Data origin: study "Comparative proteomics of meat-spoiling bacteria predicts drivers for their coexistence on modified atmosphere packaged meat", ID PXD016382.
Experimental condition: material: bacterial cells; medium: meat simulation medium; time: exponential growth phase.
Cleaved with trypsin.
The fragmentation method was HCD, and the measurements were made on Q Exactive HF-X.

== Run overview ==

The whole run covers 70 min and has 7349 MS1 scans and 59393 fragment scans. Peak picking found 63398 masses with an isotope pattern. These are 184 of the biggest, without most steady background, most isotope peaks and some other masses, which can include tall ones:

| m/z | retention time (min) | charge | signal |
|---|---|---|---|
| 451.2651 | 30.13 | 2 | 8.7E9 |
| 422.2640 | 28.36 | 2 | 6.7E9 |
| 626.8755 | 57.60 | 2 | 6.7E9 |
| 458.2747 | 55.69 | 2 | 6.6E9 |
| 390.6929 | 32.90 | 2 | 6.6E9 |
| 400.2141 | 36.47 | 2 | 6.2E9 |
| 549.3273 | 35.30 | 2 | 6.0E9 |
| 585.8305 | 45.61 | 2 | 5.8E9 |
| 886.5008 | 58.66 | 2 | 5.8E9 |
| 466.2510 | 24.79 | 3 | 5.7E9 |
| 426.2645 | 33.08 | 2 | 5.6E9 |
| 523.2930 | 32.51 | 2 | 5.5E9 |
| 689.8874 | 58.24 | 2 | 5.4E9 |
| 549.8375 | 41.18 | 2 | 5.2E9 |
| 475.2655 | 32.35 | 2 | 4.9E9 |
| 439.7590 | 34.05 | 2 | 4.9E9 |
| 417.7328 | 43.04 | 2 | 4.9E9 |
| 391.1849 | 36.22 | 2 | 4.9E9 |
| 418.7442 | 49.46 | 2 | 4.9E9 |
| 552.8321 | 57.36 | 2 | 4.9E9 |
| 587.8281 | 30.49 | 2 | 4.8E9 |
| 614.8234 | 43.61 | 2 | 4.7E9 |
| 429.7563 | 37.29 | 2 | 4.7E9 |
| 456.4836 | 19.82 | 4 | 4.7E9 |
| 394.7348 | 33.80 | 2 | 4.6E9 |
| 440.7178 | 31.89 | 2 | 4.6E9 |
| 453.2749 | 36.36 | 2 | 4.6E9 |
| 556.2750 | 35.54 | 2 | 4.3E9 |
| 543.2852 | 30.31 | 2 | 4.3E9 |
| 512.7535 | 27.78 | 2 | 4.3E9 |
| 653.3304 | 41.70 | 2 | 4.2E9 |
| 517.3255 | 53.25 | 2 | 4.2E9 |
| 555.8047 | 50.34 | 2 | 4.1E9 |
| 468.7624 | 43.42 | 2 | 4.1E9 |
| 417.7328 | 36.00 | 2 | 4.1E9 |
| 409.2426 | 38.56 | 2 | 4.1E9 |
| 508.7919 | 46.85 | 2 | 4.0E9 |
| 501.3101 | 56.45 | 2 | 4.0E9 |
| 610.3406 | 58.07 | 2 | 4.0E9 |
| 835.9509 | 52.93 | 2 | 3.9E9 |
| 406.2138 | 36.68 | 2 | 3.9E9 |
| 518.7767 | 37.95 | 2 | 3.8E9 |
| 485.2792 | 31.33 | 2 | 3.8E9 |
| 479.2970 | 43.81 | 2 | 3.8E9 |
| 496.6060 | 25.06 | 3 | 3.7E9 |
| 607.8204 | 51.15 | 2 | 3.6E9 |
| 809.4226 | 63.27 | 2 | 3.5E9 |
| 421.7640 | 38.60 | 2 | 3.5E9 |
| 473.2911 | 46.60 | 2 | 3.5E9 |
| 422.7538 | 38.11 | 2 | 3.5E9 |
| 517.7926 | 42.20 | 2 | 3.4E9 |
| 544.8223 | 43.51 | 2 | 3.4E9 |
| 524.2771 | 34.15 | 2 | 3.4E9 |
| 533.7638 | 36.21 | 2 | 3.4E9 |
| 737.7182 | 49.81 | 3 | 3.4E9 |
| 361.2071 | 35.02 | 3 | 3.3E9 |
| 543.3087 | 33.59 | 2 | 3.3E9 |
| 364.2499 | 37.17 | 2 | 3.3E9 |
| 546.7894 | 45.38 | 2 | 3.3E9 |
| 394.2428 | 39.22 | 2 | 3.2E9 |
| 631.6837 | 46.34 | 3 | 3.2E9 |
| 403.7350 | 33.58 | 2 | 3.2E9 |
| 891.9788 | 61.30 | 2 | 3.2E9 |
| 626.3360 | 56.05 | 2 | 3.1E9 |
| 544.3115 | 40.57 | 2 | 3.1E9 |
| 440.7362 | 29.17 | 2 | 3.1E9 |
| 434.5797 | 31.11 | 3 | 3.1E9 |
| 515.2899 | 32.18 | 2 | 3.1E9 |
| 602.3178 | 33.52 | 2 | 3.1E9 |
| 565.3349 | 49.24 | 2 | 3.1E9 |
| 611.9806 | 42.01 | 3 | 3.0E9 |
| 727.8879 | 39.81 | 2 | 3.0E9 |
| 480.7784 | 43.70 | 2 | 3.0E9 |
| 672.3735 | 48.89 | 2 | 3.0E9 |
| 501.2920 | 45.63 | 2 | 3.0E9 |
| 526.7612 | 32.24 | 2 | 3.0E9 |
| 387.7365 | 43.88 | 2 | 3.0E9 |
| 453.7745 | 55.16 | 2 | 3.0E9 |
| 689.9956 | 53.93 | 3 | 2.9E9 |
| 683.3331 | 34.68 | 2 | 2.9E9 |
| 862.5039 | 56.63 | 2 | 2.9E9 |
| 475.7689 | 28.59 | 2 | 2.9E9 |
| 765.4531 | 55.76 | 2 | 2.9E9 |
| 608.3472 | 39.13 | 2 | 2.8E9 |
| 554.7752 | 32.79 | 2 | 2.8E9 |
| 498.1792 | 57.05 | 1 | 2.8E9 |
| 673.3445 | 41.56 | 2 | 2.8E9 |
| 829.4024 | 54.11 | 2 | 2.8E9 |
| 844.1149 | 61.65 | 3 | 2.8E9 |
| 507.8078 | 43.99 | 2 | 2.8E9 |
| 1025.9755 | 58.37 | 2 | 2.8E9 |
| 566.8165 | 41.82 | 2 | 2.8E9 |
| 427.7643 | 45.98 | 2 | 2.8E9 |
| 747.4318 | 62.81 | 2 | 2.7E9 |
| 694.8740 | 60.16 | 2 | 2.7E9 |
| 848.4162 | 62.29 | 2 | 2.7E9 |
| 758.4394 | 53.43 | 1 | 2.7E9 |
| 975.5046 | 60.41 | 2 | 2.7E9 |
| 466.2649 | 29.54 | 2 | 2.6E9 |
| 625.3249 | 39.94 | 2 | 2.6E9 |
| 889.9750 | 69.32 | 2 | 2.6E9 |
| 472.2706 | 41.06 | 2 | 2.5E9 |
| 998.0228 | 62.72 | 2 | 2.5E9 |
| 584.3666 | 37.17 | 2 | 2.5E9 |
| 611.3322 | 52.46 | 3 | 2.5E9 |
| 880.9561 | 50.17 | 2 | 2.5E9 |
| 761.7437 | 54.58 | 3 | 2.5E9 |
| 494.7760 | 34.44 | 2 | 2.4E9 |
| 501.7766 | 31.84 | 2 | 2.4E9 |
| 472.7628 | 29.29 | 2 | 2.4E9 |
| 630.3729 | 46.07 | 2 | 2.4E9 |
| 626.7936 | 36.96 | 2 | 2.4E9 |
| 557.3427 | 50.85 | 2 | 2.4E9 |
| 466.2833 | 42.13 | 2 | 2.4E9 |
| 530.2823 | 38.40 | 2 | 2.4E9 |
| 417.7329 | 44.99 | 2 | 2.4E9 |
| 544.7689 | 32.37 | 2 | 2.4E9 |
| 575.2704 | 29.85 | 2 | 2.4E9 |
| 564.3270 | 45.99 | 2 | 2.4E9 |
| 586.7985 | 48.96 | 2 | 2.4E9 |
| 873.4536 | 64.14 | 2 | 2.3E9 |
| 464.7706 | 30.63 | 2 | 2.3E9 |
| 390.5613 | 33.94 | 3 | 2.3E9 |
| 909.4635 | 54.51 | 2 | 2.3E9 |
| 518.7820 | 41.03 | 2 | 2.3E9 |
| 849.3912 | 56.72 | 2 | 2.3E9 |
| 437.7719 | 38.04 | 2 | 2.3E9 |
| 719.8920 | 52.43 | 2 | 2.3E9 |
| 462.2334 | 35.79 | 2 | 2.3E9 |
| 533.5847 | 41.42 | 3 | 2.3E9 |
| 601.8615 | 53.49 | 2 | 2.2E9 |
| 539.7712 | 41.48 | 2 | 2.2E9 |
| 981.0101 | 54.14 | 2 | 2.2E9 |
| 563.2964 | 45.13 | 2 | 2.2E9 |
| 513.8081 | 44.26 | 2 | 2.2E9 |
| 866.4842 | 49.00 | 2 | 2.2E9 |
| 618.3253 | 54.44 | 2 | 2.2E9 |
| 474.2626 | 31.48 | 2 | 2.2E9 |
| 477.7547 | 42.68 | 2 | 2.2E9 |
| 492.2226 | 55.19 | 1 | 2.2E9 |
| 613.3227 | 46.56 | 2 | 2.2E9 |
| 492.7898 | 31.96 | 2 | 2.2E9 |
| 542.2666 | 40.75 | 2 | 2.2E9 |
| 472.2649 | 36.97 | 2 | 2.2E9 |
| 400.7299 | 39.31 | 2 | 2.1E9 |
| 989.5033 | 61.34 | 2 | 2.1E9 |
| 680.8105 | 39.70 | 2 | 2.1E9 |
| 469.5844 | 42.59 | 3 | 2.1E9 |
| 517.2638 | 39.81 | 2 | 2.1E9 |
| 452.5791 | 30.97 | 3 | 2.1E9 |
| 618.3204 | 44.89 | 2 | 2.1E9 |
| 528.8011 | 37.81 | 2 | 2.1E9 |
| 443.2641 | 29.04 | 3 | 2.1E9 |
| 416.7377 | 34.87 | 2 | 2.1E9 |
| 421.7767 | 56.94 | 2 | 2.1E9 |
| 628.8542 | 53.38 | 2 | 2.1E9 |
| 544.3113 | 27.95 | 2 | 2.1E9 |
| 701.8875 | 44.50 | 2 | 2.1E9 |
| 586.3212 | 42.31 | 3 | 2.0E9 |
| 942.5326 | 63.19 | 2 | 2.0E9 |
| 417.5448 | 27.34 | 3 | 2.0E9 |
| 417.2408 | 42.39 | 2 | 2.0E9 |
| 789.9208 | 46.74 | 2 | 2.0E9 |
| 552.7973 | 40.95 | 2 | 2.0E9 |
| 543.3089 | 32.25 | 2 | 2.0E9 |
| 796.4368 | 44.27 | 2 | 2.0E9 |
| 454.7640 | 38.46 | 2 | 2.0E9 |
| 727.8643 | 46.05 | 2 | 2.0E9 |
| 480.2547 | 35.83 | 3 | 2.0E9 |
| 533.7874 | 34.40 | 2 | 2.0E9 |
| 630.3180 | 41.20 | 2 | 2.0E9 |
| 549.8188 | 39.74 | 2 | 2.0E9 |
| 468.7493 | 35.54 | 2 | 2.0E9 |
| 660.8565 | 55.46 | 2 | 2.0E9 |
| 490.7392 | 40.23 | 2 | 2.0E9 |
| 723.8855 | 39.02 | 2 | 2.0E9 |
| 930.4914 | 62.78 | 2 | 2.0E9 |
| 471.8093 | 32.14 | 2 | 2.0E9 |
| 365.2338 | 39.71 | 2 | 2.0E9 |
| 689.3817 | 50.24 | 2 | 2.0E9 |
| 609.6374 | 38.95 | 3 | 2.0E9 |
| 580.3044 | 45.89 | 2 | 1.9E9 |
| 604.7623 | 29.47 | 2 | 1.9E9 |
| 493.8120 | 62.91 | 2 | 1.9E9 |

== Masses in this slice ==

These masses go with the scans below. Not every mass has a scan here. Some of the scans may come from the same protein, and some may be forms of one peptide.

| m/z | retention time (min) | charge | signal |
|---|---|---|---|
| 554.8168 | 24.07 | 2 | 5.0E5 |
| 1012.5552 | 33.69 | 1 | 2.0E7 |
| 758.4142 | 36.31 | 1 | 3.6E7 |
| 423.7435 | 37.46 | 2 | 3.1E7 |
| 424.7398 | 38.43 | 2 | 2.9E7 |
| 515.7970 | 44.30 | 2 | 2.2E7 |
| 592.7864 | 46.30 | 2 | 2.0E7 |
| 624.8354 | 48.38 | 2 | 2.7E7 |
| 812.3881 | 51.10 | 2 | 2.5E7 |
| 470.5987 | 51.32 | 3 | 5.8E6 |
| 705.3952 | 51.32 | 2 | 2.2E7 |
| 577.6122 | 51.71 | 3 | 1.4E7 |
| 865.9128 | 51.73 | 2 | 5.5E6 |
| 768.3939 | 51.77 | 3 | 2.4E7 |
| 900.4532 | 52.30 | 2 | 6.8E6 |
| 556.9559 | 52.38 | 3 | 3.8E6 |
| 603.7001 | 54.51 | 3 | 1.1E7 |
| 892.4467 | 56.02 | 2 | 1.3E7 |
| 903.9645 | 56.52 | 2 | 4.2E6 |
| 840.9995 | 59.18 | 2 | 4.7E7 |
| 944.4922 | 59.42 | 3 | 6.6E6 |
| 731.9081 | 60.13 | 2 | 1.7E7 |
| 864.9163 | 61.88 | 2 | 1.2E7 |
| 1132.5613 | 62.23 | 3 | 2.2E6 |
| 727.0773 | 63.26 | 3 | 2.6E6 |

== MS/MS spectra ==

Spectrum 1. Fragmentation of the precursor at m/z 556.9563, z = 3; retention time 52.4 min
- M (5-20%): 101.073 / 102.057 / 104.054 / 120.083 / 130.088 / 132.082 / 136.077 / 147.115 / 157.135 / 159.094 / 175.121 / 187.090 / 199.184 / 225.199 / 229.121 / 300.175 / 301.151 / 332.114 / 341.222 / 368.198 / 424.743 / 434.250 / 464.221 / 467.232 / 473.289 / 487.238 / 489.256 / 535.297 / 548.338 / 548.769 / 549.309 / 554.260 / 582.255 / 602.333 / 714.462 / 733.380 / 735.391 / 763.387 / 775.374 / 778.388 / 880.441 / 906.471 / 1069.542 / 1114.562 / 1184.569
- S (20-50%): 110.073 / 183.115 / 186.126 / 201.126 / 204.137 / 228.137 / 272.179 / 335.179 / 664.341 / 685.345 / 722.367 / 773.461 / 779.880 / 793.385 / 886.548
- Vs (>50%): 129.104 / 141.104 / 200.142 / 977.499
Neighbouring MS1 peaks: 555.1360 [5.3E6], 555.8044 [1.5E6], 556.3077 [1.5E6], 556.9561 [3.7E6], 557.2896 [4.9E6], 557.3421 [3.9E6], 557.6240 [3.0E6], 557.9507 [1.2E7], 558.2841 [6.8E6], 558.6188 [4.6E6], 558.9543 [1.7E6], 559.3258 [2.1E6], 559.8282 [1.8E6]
What each peak is: 147.115 (y1), 204.137 (y2), 335.179 (y3), 434.250 (y4), 535.297 (y5), 664.341 (y6), 793.385 (y7), 906.471 (y8), 1069.542 (y9), 1184.569 (y10), 685.345 (y12^2), 778.388 (y13^2), 300.175 (b2), 763.387 (b6), 129.104 (y1-H2O), 130.088 (y1-NH3), 186.126 (y2-H2O), 775.374 (y7-H2O), 272.179 (a2), 735.391 (a6), 464.221 (internal GKDY), 487.238 (internal WGKD), 102.057 (immonium E), 104.054 (immonium M), 136.077 (immonium Y), 159.094 (immonium W)
Candidate: LWGKDYIEETVMGK
Assignment confidence: 99%
Source protein: 23S rRNA (Uracil(1939)-C(5))-methyltransferase RlmD (rlmD, A0A9Q3XS81)
Another precursor seems to contribute: LDDTIHPFMEALNR (3+), giving 175.121 (y1), 229.121 (b2), 473.289 (y4), 602.333 (y5), 733.380 (y6), 880.441 (y7), 977.499 (y8), 1114.562 (y9)

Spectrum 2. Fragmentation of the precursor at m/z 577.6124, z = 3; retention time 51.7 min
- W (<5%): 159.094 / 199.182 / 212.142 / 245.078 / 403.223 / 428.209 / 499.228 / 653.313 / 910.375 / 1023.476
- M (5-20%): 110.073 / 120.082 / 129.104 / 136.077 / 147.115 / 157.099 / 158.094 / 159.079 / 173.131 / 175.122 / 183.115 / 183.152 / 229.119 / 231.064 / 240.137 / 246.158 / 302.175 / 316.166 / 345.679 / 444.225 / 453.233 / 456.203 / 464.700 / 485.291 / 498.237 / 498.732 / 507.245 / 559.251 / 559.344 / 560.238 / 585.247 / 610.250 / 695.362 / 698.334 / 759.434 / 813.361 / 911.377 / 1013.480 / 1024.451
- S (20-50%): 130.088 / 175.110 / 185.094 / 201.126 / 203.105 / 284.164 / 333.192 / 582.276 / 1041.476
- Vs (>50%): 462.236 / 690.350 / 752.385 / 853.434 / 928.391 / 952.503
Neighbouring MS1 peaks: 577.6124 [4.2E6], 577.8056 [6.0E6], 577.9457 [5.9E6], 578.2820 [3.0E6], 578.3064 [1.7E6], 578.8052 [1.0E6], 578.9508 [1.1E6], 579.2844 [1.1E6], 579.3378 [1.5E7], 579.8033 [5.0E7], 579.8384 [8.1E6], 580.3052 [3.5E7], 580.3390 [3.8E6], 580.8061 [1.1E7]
What each peak is: 175.122 (y1), 246.158 (y2), 333.192 (y3), 462.236 (y4), 690.350 (y6), 345.679 (y6^2), 456.203 (b4), 585.247 (b5), 698.334 (b6), 813.361 (b7), 928.391 (b8), 464.700 (b8^2), 1041.476 (b9), 158.094 (y1-NH3), 316.166 (y3-NH3), 444.225 (y4-H2O), 559.251 (y5-H2O), 560.238 (y5-NH3), 910.375 (b8-H2O), 1024.451 (b9-NH3), 428.209 (a4), 1013.480 (a9), 110.073 (immonium H), 120.082 (immonium F)
Candidate: GNFHEIDDLLDESAR
Assignment confidence: 99%
Source protein: Heat-inducible transcription repressor HrcA (hrcA, A0A9Q3XSW4)

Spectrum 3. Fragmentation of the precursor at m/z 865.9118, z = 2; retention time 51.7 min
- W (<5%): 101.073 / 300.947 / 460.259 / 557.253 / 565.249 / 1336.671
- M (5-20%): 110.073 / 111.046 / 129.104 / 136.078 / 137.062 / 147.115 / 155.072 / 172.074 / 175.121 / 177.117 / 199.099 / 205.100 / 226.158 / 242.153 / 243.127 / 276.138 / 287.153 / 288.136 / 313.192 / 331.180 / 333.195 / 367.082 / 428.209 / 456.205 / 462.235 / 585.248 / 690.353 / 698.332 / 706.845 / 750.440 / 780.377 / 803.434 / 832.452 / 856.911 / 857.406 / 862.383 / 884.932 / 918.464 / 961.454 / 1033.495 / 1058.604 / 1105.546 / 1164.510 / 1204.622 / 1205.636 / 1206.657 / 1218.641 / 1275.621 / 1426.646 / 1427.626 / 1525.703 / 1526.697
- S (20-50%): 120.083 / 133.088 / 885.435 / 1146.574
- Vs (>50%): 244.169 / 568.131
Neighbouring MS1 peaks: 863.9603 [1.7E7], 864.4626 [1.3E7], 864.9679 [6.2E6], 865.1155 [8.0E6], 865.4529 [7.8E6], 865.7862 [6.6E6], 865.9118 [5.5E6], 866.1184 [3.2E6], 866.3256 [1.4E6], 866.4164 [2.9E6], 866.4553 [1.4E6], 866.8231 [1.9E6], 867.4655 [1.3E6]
Same neutral mass as scan 2, at another charge and at about the same time. The peaks in common include scan 2's b4, b5, b6, y1, y3, y4 and y6.
What each peak is: 175.121 (y1), 333.195 (y3), 462.235 (y4), 690.353 (y6), 803.434 (y7), 918.464 (y8), 1033.495 (y9), 1146.574 (y10), 1275.621 (y11), 706.845 (y12^2), 780.377 (y13^2), 172.074 (b2), 456.205 (b4), 585.248 (b5), 698.332 (b6), 428.209 (a4), 557.253 (a5), 856.911 (prec-H2O^2), 857.406 (prec-NH3^2), 110.073 (immonium H), 120.083 (immonium F)
Candidate: GNFHEIDDLLDESAR
Assignment confidence: 99%
Source protein: Heat-inducible transcription repressor HrcA (hrcA, A0A9Q3XSW4)

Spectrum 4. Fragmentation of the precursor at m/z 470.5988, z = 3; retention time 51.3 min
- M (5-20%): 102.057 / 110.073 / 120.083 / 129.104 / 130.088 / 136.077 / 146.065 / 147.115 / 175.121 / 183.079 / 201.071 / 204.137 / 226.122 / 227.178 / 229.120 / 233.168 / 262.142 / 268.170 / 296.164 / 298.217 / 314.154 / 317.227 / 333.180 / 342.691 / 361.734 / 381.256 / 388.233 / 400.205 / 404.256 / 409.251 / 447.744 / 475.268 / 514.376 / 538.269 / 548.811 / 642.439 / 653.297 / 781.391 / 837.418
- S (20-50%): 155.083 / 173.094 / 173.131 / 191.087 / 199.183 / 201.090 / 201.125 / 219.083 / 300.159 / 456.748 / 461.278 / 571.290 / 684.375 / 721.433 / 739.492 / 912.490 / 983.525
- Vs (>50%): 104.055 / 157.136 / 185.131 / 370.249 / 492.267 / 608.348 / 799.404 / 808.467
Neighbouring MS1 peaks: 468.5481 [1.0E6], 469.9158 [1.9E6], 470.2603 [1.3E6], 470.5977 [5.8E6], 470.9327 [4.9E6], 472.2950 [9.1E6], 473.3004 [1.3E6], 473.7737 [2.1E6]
What each peak is: 147.115 (y1), 262.142 (y2), 333.180 (y3), 571.290 (y5), 684.375 (y6), 342.691 (y6^2), 799.404 (y7), 400.205 (y7^2), 912.490 (y8), 456.748 (y8^2), 983.525 (y9), 492.267 (y9^2), 548.811 (y10^2), 201.090 (b2), 129.104 (y1-H2O), 130.088 (y1-NH3), 781.391 (y7-H2O), 447.744 (y8-H2O^2), 183.079 (b2-H2O), 296.164 (b3-H2O), 409.251 (b4-H2O), 102.057 (a1), 173.094 (a2), 298.217 (internal ALL), 300.159 (internal ALD), 110.073 (immonium H)
Candidate: EALLALDLTHADK
Assignment confidence: 99%
Source protein: 23S rRNA (Uracil(1939)-C(5))-methyltransferase RlmD (rlmD, A0A9Q3XS81)
Another precursor seems to contribute: MSIFGSIGK (2+), giving 204.137 (y2), 219.083 (b2), 404.256 (y4), 461.278 (y5), 608.348 (y6), 721.433 (y7), 808.467 (y8)

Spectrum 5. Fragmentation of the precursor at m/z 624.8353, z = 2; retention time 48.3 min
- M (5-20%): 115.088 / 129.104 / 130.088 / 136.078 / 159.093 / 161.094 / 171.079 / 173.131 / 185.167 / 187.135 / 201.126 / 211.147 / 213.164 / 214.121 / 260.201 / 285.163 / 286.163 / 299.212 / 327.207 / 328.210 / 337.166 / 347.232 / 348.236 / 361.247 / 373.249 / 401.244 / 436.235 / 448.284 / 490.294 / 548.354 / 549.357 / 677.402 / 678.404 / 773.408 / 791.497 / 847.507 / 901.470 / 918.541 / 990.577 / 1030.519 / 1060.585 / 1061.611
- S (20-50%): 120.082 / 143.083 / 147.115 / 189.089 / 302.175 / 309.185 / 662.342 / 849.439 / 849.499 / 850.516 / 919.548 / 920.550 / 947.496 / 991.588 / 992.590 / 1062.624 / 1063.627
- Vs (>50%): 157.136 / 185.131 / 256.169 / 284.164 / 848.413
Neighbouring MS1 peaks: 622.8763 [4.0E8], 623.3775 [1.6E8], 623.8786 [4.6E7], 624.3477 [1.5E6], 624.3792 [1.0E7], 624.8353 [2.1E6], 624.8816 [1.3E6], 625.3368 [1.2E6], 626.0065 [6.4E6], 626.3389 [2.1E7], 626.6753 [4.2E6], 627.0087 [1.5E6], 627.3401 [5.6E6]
What each peak is: 147.115 (y1), 260.201 (y2), 361.247 (y3), 490.294 (y4), 662.342 (y6), 947.496 (y8), 1060.585 (y9), 189.089 (b2), 302.175 (b3), 401.244 (b4), 129.104 (y1-H2O), 130.088 (y1-NH3), 171.079 (b2-H2O), 284.164 (b3-H2O), 161.094 (a2), 373.249 (a4), 159.093 (immonium W)
Candidate: TSLVWGDETIK
Assignment confidence: 99%
Source protein: 23S rRNA (Uracil(1939)-C(5))-methyltransferase RlmD (rlmD, A0A9Q3XS81)

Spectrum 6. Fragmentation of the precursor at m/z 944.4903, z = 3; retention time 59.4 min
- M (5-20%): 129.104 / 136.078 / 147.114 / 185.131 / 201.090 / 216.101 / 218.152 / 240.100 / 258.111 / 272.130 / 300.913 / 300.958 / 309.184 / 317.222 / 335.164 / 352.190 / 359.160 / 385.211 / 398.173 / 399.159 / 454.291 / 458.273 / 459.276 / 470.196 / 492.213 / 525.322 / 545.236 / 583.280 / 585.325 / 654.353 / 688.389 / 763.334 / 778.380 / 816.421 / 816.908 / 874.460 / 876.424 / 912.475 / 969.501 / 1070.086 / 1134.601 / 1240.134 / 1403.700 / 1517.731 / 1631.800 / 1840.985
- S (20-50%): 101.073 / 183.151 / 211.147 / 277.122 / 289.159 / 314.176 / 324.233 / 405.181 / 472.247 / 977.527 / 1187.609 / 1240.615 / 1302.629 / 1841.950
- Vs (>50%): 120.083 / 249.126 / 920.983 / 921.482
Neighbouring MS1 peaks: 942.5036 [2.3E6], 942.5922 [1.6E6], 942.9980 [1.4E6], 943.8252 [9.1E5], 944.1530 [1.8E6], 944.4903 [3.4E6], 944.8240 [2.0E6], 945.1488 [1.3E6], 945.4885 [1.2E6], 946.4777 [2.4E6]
What each peak is: 147.114 (y1), 218.152 (y2), 317.222 (y3), 525.322 (y5), 688.389 (y6), 874.460 (y7), 1187.609 (y10), 1302.629 (y11), 1403.700 (y12), 1517.731 (y13), 920.983 (y16^2), 977.527 (y17^2), 277.122 (b2), 405.181 (b3), 492.213 (b4), 763.334 (b7), 876.424 (b8), 129.104 (y1-H2O), 912.475 (y16-NH3^2), 545.236 (b5-H2O), 249.126 (a2), 183.151 (internal LP-CO), 185.131 (internal AI), 201.090 (internal AE), 211.147 (internal LP), 216.101 (internal QS), 240.100 (internal EQ-H2O), 258.111 (internal EQ), 272.130 (internal AEA), 314.176 (internal EAI), 324.233 (internal ILP), 359.160 (internal SAEA), 385.211 (internal AEAI), 654.353 (internal PILNTN[+0.9840]), 101.073 (immonium Q), 120.083 (immonium F), 136.078 (immonium Y), 921.482 (y16^2 isotope)
Candidate: FEQSAEAILPILNTN[+0.9840]GQQWYAHVAK with an M+2 precursor
Assignment confidence: 90%
Source protein: UPF0637 protein C122C_1391 (C122C_1391, A0A9Q3XSE0)

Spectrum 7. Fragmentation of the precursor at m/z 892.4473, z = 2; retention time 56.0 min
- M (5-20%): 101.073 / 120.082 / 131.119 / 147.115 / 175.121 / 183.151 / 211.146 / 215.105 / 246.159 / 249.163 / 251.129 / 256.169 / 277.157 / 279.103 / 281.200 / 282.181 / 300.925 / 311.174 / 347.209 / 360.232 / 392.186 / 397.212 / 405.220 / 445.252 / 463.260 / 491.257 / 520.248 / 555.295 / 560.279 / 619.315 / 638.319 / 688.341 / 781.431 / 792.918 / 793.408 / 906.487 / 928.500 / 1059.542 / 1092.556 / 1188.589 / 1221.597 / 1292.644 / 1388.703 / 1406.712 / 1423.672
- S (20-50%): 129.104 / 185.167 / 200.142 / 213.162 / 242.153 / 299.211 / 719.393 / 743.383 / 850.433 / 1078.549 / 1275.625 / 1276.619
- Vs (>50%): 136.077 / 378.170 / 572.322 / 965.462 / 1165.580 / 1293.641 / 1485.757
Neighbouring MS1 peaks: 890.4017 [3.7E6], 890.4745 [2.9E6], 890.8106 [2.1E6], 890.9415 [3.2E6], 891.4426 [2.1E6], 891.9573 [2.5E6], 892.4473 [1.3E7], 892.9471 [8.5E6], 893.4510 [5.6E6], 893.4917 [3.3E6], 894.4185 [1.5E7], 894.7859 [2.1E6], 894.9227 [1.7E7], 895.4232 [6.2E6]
What each peak is: 175.121 (y1), 246.159 (y2), 347.209 (y3), 572.322 (y5), 719.393 (y6), 850.433 (y7), 965.462 (y8), 1078.549 (y9), 1165.580 (y10), 1293.641 (y11), 215.105 (b2), 378.170 (b3), 491.257 (b4), 619.315 (b5), 555.295 (y5-NH3), 1275.625 (y11-H2O), 1276.619 (y11-NH3), 638.319 (y11-H2O^2), 1388.703 (y12-H2O), 688.341 (b6-H2O), 463.260 (a4), 242.153 (internal IQ), 249.163 (internal YI-CO), 277.157 (internal YI), 279.103 (internal DY), 392.186 (internal DYI), 405.220 (internal YIQ), 520.248 (internal DYIQ), 101.073 (immonium Q), 120.082 (immonium F), 136.077 (immonium Y)
Candidate: VDYIQSIDMFPQTAR
Assignment confidence: 99%
Source protein: 23S rRNA (Uracil(1939)-C(5))-methyltransferase RlmD (rlmD, A0A9Q3XS81)
Another precursor seems to contribute: AKVPLSEMFGYATTLR (2+), giving 200.142 (b2), 299.211 (b3), 781.431 (y7), 928.500 (y8), 1059.542 (y9), 1188.589 (y10), 1485.757 (y13)

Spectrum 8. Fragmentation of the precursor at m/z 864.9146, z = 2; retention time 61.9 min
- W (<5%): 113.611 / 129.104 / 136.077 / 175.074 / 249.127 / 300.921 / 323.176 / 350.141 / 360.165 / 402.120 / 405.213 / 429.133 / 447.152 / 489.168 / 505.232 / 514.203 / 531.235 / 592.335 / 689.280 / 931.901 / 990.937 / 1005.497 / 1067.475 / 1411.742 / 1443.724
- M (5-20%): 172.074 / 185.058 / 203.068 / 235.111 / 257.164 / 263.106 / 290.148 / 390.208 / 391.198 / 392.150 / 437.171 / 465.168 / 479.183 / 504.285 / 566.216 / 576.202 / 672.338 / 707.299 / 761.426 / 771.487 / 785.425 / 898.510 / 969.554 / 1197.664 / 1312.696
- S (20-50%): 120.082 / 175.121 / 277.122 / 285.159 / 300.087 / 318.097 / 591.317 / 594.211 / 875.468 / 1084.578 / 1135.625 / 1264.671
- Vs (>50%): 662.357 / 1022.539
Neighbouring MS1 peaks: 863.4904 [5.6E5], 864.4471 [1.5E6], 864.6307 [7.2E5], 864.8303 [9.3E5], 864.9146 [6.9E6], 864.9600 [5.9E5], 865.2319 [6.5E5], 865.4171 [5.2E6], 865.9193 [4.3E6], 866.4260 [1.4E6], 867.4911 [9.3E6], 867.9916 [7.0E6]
What each peak is: 175.121 (y1), 290.148 (y2), 391.198 (y3), 504.285 (y4), 591.317 (y5), 662.357 (y6), 761.426 (y7), 875.468 (y8), 1022.539 (y9), 1135.625 (y10), 1264.671 (y11), 1411.742 (y12), 203.068 (b2), 318.097 (b3), 465.168 (b4), 594.211 (b5), 707.299 (b6), 1067.475 (b9), 185.058 (b2-H2O), 300.087 (b3-H2O), 447.152 (b4-H2O), 576.202 (b5-H2O), 689.280 (b6-H2O), 175.074 (a2), 437.171 (a4), 566.216 (a5), 235.111 (internal DF-CO), 249.127 (internal FE-CO), 263.106 (internal DF), 277.122 (internal FE), 285.159 (internal NVA), 350.141 (internal SDF), 390.208 (internal FEI), 392.150 (internal DFE), 479.183 (internal SDFE), 120.082 (immonium F)
Candidate: DSDFEIFNVASLTDR
Assignment confidence: 90%
Source protein: UPF0637 protein C122C_1391 (C122C_1391, A0A9Q3XSE0)

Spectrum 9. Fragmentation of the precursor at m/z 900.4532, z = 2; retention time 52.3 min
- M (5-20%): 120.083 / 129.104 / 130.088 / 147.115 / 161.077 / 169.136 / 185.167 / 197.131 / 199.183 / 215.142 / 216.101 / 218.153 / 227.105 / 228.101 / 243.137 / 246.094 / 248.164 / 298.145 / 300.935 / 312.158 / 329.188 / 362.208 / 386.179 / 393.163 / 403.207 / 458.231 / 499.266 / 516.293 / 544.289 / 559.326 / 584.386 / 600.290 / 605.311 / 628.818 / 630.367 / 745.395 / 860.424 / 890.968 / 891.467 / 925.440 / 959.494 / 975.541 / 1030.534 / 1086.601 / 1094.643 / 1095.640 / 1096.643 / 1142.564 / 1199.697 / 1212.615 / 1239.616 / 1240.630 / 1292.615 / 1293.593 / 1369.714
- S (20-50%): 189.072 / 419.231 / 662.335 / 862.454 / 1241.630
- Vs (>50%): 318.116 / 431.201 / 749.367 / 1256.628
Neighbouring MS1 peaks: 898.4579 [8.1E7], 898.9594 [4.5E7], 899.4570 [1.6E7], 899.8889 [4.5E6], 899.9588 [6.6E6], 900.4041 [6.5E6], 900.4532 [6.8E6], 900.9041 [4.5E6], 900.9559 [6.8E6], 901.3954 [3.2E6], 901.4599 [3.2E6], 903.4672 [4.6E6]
What each peak is: 147.115 (y1), 218.153 (y2), 559.326 (y5), 630.367 (y6), 745.395 (y7), 860.424 (y8), 959.494 (y9), 1030.534 (y10), 1256.628 (y12), 628.818 (y12^2), 1369.714 (y13), 189.072 (b2), 318.116 (b3), 431.201 (b4), 544.289 (b5), 129.104 (y1-H2O), 130.088 (y1-NH3), 161.077 (a2), 403.207 (a4), 516.293 (a5), 298.145 (internal PEA)
Candidate: GMEIIPEAVDDANINAK
Assignment confidence: 90%
Source protein: 23S rRNA (Uracil(1939)-C(5))-methyltransferase RlmD (rlmD, A0A9Q3XS81)

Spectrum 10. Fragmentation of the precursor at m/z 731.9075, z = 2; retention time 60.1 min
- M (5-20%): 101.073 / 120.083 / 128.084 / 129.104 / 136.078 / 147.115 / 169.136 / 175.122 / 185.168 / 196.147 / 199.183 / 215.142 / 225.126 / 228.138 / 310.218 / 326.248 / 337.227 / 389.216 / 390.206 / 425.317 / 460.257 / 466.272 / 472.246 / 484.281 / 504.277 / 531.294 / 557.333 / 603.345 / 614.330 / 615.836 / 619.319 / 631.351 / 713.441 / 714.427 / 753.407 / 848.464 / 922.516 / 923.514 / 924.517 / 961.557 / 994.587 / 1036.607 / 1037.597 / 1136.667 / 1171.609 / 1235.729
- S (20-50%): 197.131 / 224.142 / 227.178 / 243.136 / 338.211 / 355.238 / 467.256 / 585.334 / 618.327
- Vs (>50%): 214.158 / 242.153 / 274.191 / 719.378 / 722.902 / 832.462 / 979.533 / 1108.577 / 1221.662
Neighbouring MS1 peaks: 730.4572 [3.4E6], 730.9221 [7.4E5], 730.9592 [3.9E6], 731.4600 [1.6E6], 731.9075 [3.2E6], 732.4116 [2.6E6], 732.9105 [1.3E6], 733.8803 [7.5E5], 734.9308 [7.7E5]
What each peak is: 175.122 (y1), 274.191 (y2), 389.216 (y3), 460.257 (y4), 531.294 (y5), 618.327 (y6), 719.378 (y7), 832.462 (y8), 979.533 (y9), 1108.577 (y10), 1221.662 (y11), 242.153 (b2), 355.238 (b3), 484.281 (b4), 631.351 (b5), 224.142 (b2-H2O), 225.126 (b2-NH3), 337.227 (b3-H2O), 338.211 (b3-NH3), 466.272 (b4-H2O), 467.256 (b4-NH3), 614.330 (b5-NH3), 1171.609 (b11-H2O), 101.073 (a1), 214.158 (a2), 722.902 (prec-H2O^2), 197.131 (internal LT-H2O), 199.183 (internal LL-CO), 215.142 (internal LT), 227.178 (internal LL), 243.136 (internal LE), 390.206 (internal LEF), 120.083 (immonium F)
Candidate: QLLEFLTSAADVR
Assignment confidence: 99%
Source protein: Heat-inducible transcription repressor HrcA (hrcA, A0A9Q3XSW4)

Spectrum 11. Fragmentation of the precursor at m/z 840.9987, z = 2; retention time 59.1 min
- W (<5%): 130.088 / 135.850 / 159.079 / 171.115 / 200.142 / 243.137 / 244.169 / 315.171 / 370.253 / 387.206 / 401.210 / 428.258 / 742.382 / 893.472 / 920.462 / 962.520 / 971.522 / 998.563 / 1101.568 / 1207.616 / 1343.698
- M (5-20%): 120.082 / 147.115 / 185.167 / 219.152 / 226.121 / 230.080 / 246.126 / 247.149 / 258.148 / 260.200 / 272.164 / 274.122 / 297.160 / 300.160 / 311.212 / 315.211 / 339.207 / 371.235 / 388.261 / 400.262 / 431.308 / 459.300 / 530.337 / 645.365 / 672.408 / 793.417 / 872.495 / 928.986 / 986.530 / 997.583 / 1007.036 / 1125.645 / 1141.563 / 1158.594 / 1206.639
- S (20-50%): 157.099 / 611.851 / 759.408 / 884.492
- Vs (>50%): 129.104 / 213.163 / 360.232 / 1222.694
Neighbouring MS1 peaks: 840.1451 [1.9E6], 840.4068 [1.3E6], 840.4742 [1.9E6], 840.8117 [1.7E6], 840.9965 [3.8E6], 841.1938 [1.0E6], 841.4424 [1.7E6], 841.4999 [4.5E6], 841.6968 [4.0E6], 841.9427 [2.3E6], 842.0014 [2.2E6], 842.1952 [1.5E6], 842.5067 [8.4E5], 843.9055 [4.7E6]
What each peak is: 672.408 (y6), 884.492 (y8), 997.583 (y9), 1125.645 (y11), 1222.694 (y12), 611.851 (y12^2), 213.163 (b2), 360.232 (b3), 459.300 (b4), 185.167 (a2), 431.308 (a4), 171.115 (internal VA), 219.152 (internal VF-CO), 226.121 (internal PGA), 247.149 (internal VF), 300.160 (internal EVA), 339.207 (internal PGAL), 120.082 (immonium F)
Candidate: IVFVPGALPDEVAVVR
Assignment confidence: 90%
Source protein: 23S rRNA (Uracil(1939)-C(5))-methyltransferase RlmD (rlmD, A0A9Q3XS81)

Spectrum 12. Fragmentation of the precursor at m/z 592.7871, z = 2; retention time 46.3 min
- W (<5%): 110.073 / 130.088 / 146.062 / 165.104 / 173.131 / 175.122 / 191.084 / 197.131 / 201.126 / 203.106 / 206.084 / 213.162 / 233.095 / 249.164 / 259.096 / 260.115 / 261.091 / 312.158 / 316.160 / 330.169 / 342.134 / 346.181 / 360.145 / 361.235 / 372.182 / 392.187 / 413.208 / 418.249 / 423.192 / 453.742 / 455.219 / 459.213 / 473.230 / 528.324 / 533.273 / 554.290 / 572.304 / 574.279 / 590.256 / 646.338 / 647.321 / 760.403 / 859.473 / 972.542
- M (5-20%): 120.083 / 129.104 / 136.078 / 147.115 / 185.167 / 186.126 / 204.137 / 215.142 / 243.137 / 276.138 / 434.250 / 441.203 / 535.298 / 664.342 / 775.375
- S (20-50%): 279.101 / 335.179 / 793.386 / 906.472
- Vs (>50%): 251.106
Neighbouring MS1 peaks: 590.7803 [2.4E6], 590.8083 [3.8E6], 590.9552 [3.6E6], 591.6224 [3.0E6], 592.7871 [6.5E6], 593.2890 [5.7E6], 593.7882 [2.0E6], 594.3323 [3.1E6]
Compared with scan 1, the neutral mass is about 484.29 Da lighter. The peaks in common include scan 1's y1, y2, y3, y4, y5, y6, y7 and y8. Moved by the same mass: scan 1's b6 to 279.101 (b2 here).
What each peak is: 147.115 (y1), 204.137 (y2), 335.179 (y3), 434.250 (y4), 535.298 (y5), 664.342 (y6), 793.386 (y7), 906.472 (y8), 453.742 (y8^2), 279.101 (b2), 392.187 (b3), 129.104 (y1-H2O), 130.088 (y1-NH3), 186.126 (y2-H2O), 646.338 (y6-H2O), 647.321 (y6-NH3), 775.375 (y7-H2O), 261.091 (b2-H2O), 251.106 (a2), 173.131 (internal TV-CO), 201.126 (internal TV), 215.142 (internal IE-CO), 243.137 (internal IE), 259.096 (internal EE), 312.158 (internal ETV-H2O), 330.169 (internal ETV), 342.134 (internal EET-H2O), 360.145 (internal EET), 372.182 (internal IEE), 459.213 (internal EETV), 473.230 (internal IEET), 136.078 (immonium Y)
Candidate: DYIEETVMGK
Assignment confidence: 99%
Source protein: 23S rRNA (Uracil(1939)-C(5))-methyltransferase RlmD (rlmD, A0A9Q3XS81)

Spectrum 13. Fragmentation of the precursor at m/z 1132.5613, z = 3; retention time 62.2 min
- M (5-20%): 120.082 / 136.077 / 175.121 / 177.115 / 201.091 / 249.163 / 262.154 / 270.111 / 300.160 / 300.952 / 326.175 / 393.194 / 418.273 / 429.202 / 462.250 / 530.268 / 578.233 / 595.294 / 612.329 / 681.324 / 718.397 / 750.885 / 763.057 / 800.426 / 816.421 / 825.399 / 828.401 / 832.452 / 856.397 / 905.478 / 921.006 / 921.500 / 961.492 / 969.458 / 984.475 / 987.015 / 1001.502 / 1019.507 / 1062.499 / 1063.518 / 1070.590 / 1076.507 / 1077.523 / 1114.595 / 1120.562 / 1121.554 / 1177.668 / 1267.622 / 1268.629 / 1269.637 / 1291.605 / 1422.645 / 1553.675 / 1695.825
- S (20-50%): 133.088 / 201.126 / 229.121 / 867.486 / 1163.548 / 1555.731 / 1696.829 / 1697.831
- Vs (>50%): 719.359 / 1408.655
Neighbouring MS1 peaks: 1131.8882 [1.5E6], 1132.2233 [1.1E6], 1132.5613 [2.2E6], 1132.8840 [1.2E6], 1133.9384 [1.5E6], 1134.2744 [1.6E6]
What each peak is: 175.121 (y1), 262.154 (y2), 393.194 (y3), 719.359 (y6), 832.452 (y7), 961.492 (y8), 1076.507 (y9), 1163.548 (y10), 1291.605 (y11), 1422.645 (y12), 1553.675 (y13), 1062.499 (b9), 750.885 (b13^2), 800.426 (b14^2), 921.006 (b16^2), 249.163 (a2), 136.077 (immonium Y)
Candidate: YINDQTNGRPVLEVLQMMQSDELPTQMSR with an M+2 precursor
Assignment confidence: 85%
Source protein: Heat-inducible transcription repressor HrcA (hrcA, A0A9Q3XSW4)

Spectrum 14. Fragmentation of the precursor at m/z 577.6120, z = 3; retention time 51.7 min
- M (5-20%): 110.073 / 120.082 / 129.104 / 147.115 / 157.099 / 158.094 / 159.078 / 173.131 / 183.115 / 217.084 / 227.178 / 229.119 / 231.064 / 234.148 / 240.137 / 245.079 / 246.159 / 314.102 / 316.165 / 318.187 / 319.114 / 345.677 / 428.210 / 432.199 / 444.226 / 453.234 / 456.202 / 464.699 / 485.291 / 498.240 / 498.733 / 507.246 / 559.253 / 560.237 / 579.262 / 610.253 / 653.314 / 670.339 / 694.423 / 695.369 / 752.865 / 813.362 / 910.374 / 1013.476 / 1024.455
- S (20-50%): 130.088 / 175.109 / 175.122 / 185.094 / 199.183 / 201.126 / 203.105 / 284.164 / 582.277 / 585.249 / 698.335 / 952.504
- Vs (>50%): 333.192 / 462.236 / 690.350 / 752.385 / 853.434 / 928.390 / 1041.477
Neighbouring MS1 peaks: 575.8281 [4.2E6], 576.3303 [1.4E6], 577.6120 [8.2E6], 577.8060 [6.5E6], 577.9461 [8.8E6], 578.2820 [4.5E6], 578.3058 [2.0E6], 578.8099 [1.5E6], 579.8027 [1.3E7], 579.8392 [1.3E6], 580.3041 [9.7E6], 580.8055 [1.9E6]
Same precursor as scan 2 and at about the same time. Shared peaks include scan 2's b8^2, b9, y1, y2, y3, y4, y6 and y6^2.
What each peak is: 175.122 (y1), 246.159 (y2), 333.192 (y3), 462.236 (y4), 690.350 (y6), 345.677 (y6^2), 456.202 (b4), 585.249 (b5), 698.335 (b6), 813.362 (b7), 928.390 (b8), 464.699 (b8^2), 1041.477 (b9), 158.094 (y1-NH3), 316.165 (y3-NH3), 444.226 (y4-H2O), 559.253 (y5-H2O), 560.237 (y5-NH3), 910.374 (b8-H2O), 1024.455 (b9-NH3), 428.210 (a4), 670.339 (a6), 1013.476 (a9), 159.078 (internal SA), 199.183 (internal LL-CO), 201.126 (internal ID-CO), 217.084 (internal ES), 227.178 (internal LL), 229.119 (internal ID), 231.064 (internal DD), 245.079 (internal DE), 110.073 (immonium H), 120.082 (immonium F)
Candidate: GNFHEIDDLLDESAR
Assignment confidence: 99%
Source protein: Heat-inducible transcription repressor HrcA (hrcA, A0A9Q3XSW4)

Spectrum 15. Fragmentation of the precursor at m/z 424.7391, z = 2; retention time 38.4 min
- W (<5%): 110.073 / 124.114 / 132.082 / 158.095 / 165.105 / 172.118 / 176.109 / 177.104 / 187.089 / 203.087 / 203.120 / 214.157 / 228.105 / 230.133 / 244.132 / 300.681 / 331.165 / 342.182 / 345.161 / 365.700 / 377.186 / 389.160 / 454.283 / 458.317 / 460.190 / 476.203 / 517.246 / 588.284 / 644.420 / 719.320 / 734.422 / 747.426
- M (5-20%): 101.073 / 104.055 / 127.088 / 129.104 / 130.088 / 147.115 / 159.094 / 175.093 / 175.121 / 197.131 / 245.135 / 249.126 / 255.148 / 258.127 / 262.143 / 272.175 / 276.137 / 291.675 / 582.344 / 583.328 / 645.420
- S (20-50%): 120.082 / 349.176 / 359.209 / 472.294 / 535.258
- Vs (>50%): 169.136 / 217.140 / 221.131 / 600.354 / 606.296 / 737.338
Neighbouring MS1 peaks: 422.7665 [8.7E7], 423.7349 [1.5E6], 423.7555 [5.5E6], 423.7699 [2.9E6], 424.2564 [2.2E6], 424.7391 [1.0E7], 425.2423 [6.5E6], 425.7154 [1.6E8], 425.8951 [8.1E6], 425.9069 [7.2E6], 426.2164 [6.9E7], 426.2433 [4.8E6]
What each peak is: 175.121 (y1), 272.175 (y2), 359.209 (y3), 472.294 (y4), 600.354 (y5), 300.681 (y5^2), 747.426 (y6), 249.126 (b2), 377.186 (b3), 158.095 (y1-NH3), 255.148 (y2-NH3), 342.182 (y3-NH3), 454.283 (y4-H2O), 582.344 (y5-H2O), 583.328 (y5-NH3), 291.675 (y5-H2O^2), 365.700 (y6-NH3^2), 221.131 (a2), 101.073 (immonium Q), 120.082 (immonium F)
Candidate: TFQLSPR
Assignment confidence: 99%
Source protein: 23S rRNA (Uracil(1939)-C(5))-methyltransferase RlmD (rlmD, A0A9Q3XS81)
Another precursor seems to contribute: IMAWSDK (2+), giving 147.115 (y1), 245.135 (b2), 262.143 (y2), 349.176 (y3), 535.258 (y4), 606.296 (y5), 737.338 (y6)

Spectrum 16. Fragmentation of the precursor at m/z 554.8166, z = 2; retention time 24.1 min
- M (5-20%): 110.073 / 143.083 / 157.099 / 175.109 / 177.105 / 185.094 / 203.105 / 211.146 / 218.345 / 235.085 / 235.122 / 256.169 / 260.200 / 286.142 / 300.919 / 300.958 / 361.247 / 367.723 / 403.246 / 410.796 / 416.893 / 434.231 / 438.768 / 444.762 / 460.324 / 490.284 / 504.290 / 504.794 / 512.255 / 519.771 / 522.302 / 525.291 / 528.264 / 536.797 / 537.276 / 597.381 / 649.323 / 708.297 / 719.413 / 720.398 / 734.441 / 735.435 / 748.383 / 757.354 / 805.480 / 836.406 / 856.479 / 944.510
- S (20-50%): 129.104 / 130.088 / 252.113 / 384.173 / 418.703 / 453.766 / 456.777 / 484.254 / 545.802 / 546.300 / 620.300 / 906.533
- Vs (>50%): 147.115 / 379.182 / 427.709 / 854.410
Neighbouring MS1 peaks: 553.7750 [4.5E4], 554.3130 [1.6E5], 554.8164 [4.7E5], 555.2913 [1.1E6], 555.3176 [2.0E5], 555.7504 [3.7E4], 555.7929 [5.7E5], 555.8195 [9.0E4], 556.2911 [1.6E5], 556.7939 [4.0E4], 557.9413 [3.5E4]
What each peak is: 147.115 (y1), 260.200 (y2), 361.247 (y3), 460.324 (y4), 597.381 (y5), 734.441 (y6), 367.723 (y6^2), 805.480 (y7), 403.246 (y7^2), 906.533 (y8), 453.766 (y8^2), 504.290 (y9^2), 203.105 (b2), 512.255 (b5), 748.383 (b7), 129.104 (y1-H2O), 130.088 (y1-NH3), 444.762 (y8-H2O^2), 185.094 (b2-H2O), 286.142 (b3-H2O), 944.510 (b9-H2O), 175.109 (a2), 484.254 (a5), 546.300 (prec-NH3^2), 110.073 (immonium H), 504.794 (y9^2 isotope)
Candidate: TTTAHHVTIK
Assignment confidence: 99%
Source protein: Heat-inducible transcription repressor HrcA (hrcA, A0A9Q3XSW4)

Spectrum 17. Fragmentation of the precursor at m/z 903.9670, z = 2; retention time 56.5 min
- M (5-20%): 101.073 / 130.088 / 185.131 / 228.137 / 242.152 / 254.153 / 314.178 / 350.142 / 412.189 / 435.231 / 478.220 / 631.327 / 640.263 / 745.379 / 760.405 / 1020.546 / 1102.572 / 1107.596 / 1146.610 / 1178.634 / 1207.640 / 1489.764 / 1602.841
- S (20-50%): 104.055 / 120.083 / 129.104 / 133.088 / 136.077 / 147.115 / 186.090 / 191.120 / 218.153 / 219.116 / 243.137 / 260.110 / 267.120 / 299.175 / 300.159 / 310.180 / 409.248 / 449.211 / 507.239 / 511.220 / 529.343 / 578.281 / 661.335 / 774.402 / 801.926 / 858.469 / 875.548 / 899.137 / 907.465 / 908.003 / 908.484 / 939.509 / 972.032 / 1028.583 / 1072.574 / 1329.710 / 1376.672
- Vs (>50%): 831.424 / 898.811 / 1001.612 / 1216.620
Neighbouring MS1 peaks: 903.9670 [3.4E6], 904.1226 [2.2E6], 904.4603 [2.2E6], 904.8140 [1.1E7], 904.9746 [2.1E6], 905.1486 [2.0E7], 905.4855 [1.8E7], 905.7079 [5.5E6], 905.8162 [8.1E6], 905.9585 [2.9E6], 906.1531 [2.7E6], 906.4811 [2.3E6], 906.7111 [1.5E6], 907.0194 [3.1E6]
What each peak is: 147.115 (y1), 310.180 (y2), 409.248 (y3), 939.509 (y8), 1102.572 (y9), 1216.620 (y10), 1329.710 (y11), 219.116 (b2), 478.220 (b4), 129.104 (y1-H2O), 130.088 (y1-NH3), 191.120 (a2), 101.073 (immonium Q), 104.055 (immonium M), 120.083 (immonium F), 136.077 (immonium Y)
Candidate: AFMQLNYTQMAVVYK
Assignment confidence: 90%
Source protein: 23S rRNA (Uracil(1939)-C(5))-methyltransferase RlmD (rlmD, A0A9Q3XS81)

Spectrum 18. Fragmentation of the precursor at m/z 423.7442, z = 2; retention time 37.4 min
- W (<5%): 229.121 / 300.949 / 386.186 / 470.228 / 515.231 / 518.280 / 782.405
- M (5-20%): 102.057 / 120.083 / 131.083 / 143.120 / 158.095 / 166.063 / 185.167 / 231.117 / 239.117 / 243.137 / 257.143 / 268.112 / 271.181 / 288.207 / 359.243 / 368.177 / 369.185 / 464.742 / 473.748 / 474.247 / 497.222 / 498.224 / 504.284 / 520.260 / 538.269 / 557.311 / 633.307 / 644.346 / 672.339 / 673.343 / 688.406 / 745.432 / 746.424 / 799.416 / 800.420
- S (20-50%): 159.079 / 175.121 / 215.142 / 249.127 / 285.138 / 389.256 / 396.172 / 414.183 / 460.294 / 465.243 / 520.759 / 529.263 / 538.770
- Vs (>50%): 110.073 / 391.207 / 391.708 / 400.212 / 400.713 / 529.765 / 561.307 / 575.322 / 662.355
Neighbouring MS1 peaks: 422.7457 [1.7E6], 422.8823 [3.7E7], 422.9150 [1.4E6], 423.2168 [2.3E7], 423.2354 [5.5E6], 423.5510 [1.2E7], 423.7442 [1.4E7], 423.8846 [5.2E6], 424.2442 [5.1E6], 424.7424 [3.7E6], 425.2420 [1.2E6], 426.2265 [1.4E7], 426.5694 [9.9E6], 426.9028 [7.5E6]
What each peak is: 175.121 (y1), 288.207 (y2), 359.243 (y3), 460.294 (y4), 575.322 (y5), 688.406 (y6), 745.432 (y7), 159.079 (b2), 158.095 (y1-NH3), 271.181 (y2-NH3), 557.311 (y5-H2O), 369.185 (b4-H2O), 470.228 (b5-H2O), 131.083 (a2)
Candidate: TGLDTALR
Assignment confidence: 99%
Source protein: 23S rRNA (Uracil(1939)-C(5))-methyltransferase RlmD (rlmD, A0A9Q3XS81)

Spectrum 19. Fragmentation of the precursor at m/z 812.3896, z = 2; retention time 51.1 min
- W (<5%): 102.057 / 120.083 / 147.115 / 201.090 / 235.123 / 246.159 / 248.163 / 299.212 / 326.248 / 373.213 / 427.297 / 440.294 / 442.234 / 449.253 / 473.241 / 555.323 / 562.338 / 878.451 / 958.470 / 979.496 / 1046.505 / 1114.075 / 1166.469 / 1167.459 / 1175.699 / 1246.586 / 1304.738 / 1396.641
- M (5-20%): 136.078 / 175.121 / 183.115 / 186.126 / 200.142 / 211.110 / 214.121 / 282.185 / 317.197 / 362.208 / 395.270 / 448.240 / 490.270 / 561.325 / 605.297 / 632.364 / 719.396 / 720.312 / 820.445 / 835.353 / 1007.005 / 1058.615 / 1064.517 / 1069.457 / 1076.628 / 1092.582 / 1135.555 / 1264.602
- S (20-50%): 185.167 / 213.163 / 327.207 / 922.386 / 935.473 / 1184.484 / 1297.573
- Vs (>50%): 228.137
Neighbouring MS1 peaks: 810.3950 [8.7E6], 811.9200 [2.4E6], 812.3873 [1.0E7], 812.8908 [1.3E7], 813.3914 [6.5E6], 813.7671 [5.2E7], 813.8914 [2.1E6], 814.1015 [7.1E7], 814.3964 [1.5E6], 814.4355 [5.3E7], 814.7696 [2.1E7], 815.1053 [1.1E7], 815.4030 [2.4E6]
What each peak is: 147.115 (y1), 248.163 (y2), 362.208 (y3), 490.270 (y4), 605.297 (y5), 835.353 (y7), 922.386 (y8), 1069.457 (y9), 1184.484 (y10), 1297.573 (y11), 1396.641 (y12), 228.137 (b2), 327.207 (b3), 440.294 (b4), 555.323 (b5), 473.241 (y4-NH3), 1166.469 (y10-H2O), 1167.459 (y10-NH3), 211.110 (b2-NH3), 200.142 (a2), 299.212 (a3), 185.167 (internal VL-CO), 186.126 (internal NV-CO), 213.163 (internal VL), 214.121 (internal NV), 442.234 (internal NVLD), 120.083 (immonium F)
Candidate: LNVLDFSDDDQNTK
Assignment confidence: 99%
Source protein: Heat-inducible transcription repressor HrcA (hrcA, A0A9Q3XSW4)

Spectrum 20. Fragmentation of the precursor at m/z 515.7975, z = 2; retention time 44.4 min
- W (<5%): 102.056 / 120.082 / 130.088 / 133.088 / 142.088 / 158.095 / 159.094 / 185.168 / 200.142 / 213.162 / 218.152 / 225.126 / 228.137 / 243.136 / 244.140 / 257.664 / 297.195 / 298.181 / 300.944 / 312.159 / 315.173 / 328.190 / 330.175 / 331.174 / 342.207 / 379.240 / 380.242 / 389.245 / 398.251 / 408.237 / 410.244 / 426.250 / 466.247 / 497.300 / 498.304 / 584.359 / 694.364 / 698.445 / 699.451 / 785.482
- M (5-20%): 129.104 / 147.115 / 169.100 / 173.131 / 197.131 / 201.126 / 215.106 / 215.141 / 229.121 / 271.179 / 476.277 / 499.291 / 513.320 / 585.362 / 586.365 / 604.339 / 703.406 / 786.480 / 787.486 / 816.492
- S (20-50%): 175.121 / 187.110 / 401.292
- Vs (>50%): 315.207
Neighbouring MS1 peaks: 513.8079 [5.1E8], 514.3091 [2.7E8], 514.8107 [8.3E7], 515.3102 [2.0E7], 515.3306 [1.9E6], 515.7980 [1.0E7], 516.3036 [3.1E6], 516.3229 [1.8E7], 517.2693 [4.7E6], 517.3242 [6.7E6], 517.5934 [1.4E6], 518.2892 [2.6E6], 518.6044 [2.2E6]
What each peak is: 147.115 (y1), 389.245 (y3), 476.277 (y4), 604.339 (y5), 703.406 (y6), 816.492 (y7), 215.106 (b2), 328.190 (b3), 129.104 (y1-H2O), 130.088 (y1-NH3), 187.110 (a2), 315.173 (internal VQS), 102.056 (immonium E)
Candidate: DVLVQSLEK
Assignment confidence: 99%
Source protein: 23S rRNA (Uracil(1939)-C(5))-methyltransferase RlmD (rlmD, A0A9Q3XS81)

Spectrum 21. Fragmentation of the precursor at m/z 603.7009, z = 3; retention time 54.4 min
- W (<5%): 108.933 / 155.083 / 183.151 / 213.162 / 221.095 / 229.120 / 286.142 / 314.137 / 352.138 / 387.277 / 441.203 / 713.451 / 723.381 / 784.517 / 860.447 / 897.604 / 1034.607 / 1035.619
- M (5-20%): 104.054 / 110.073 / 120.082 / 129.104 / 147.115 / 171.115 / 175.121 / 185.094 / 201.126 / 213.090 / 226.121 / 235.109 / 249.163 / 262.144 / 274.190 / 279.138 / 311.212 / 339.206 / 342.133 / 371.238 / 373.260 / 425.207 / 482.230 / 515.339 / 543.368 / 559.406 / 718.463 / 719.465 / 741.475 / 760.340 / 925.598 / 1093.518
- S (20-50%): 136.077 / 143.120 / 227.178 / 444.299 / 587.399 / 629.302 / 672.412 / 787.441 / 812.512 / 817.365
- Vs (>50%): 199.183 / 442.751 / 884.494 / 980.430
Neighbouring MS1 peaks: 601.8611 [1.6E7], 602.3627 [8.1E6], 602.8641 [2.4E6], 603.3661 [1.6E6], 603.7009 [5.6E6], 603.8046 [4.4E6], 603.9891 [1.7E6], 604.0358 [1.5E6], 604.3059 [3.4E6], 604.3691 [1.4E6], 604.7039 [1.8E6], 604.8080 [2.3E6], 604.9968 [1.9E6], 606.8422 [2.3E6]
Compared with scan 11, the neutral mass is about 128.10 Da heavier. The peaks in common include scan 11's y6 and y8. Moved by the same mass: that scan's b4 to 587.399 (b5 here).
What each peak is: 175.121 (y1), 274.190 (y2), 373.260 (y3), 444.299 (y4), 543.368 (y5), 672.412 (y6), 787.441 (y7), 884.494 (y8), 442.751 (y8^2), 587.399 (b5), 741.475 (b7), 371.238 (b7^2), 812.512 (b8), 925.598 (b9), 559.406 (a5), 784.517 (a8), 897.604 (a9), 226.121 (internal PGA), 339.206 (internal PGAL), 342.133 (internal PDE), 441.203 (internal PDEV), 120.082 (immonium F)
Candidate: KIVFVPGALPDEVAVVR
Assignment confidence: 99%
Source protein: 23S rRNA (Uracil(1939)-C(5))-methyltransferase RlmD (rlmD, A0A9Q3XS81)
Another precursor seems to contribute: LLYGMFGYDK (2+), giving 147.115 (y1), 227.178 (b2), 262.144 (y2), 425.207 (y3), 482.230 (y4), 629.302 (y5), 760.340 (y6), 817.365 (y7), 980.430 (y8), 1093.518 (y9)

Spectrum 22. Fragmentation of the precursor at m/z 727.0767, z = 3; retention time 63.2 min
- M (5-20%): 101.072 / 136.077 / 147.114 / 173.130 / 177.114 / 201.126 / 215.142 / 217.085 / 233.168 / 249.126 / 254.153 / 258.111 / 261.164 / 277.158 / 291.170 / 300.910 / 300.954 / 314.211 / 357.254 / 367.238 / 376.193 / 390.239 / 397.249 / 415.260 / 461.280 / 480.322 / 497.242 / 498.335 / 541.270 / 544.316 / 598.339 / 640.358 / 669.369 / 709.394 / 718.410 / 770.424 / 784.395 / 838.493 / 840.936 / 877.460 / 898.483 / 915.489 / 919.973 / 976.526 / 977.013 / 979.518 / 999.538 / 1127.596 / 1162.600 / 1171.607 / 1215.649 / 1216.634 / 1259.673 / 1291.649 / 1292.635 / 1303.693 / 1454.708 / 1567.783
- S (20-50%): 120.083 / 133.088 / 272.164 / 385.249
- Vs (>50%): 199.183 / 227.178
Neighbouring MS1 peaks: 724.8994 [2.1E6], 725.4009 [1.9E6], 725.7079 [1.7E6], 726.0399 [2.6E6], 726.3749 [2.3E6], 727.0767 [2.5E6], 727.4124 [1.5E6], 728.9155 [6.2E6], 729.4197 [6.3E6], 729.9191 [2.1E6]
What each peak is: 147.114 (y1), 291.170 (y3), 390.239 (y4), 461.280 (y5), 598.339 (y6), 669.369 (y7), 770.424 (y8), 898.483 (y9), 999.538 (y10), 1162.600 (y11), 1291.649 (y12), 1454.708 (y13), 1567.783 (y14), 784.395 (y14^2), 840.936 (y15^2), 919.973 (y17^2), 976.526 (y18^2), 227.178 (b2), 498.335 (b5), 480.322 (b5-H2O), 199.183 (a2), 173.130 (internal LS-CO), 201.126 (internal LS), 254.153 (internal LSA-H2O), 272.164 (internal LSA), 277.158 (internal IY), 314.211 (internal ILS), 385.249 (internal ILSA), 101.072 (immonium Q), 136.077 (immonium Y)
Candidate: LILSAIIYEYTQTAHAVGSK with an M+1 precursor
Assignment confidence: 99%
Source protein: Heat-inducible transcription repressor HrcA (hrcA, A0A9Q3XSW4)

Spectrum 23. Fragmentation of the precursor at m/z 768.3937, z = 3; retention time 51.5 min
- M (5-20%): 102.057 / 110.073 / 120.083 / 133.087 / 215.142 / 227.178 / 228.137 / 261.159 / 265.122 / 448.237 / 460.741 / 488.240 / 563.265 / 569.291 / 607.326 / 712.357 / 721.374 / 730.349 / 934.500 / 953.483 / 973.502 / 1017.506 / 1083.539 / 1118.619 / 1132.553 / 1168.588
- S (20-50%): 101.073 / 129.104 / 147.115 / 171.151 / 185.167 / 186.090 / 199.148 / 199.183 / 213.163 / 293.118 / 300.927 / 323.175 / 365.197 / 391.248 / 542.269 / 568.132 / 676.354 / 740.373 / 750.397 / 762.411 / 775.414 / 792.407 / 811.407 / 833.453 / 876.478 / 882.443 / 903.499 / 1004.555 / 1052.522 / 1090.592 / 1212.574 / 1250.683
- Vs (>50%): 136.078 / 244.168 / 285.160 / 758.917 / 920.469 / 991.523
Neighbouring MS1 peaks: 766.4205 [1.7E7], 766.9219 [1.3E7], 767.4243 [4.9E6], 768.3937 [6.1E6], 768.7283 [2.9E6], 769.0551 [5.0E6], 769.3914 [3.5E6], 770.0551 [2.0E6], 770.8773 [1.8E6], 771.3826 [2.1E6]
What each peak is: 147.115 (y1), 244.168 (y2), 762.411 (y6), 833.453 (y7), 934.500 (y8), 991.523 (y9), 1090.592 (y10), 228.137 (b2), 365.197 (b3), 607.326 (b5), 721.374 (b6), 792.407 (b7), 920.469 (b8), 460.741 (b8^2), 1083.539 (b9), 542.269 (b9^2), 1212.574 (b10), 129.104 (y1-H2O), 973.502 (y9-H2O), 101.073 (immonium Q), 102.057 (immonium E), 110.073 (immonium H), 120.083 (immonium F), 136.078 (immonium Y)
Candidate: INHIENAQYEVGTAEELFPK with an M+1 precursor
Assignment confidence: 99%
Source protein: 23S rRNA (Uracil(1939)-C(5))-methyltransferase RlmD (rlmD, A0A9Q3XS81)

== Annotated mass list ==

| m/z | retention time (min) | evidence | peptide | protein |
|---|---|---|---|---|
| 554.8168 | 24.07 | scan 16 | TTTAHHVTIK | hrcA |
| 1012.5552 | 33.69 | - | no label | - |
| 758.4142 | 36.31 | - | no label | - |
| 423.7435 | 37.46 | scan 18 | TGLDTALR | rlmD |
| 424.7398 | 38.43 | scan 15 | TFQLSPR | rlmD |
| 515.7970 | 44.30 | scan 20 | DVLVQSLEK | rlmD |
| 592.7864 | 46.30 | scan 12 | DYIEETVMGK | rlmD |
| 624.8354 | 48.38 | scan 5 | TSLVWGDETIK | rlmD |
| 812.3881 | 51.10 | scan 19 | LNVLDFSDDDQNTK | hrcA |
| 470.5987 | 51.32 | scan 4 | EALLALDLTHADK | rlmD |
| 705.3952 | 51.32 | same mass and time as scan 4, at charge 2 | EALLALDLTHADK | rlmD |
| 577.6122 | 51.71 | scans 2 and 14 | GNFHEIDDLLDESAR | hrcA |
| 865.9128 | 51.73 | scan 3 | GNFHEIDDLLDESAR | hrcA |
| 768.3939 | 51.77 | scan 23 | INHIENAQYEVGTAEELFPK with an M+1 precursor | rlmD |
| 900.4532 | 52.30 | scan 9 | GMEIIPEAVDDANINAK | rlmD |
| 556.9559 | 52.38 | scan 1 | LWGKDYIEETVMGK | rlmD |
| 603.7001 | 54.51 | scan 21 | KIVFVPGALPDEVAVVR | rlmD |
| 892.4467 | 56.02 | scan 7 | VDYIQSIDMFPQTAR | rlmD |
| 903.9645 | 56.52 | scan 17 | AFMQLNYTQMAVVYK | rlmD |
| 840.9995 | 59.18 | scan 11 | IVFVPGALPDEVAVVR | rlmD |
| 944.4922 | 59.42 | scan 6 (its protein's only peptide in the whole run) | FEQSAEAILPILNTN[+0.9840]GQQWYAHVAK with an M+2 precursor | UPF0637 protein C122C_1391 (A0A9Q3XSE0) (rests on one peptide) |
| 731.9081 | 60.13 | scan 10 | QLLEFLTSAADVR | hrcA |
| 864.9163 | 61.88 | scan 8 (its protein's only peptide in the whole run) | DSDFEIFNVASLTDR | UPF0637 protein C122C_1391 (A0A9Q3XSE0) (rests on one peptide) |
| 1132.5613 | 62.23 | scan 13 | YINDQTNGRPVLEVLQMMQSDELPTQMSR with an M+2 precursor | hrcA |
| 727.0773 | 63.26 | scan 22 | LILSAIIYEYTQTAHAVGSK with an M+1 precursor | hrcA |

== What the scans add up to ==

- Scans 1, 4, 5, 7, 9, 11, 12, 15, 17, 18, 20, 21 and 23: 13 peptides of 23S rRNA (Uracil(1939)-C(5))-methyltransferase RlmD (rlmD, A0A9Q3XS81). These scans cover residues 73-89, 142-150, 295-354, 378-414, 432-439 and 473-487 of its 498 residues.
- Scans 2, 3, 10, 13, 14, 16, 19 and 22: 6 peptides of Heat-inducible transcription repressor HrcA (hrcA, A0A9Q3XSW4). These scans cover residues 8-27, 98-112, 180-208, 238-251, 255-267 and 271-280 of its 342 residues.
- Scans 6 and 8: 2 peptides of UPF0637 protein C122C_1391 (C122C_1391, A0A9Q3XSE0). These scans cover residues 4-18 and 30-54 of its 199 residues.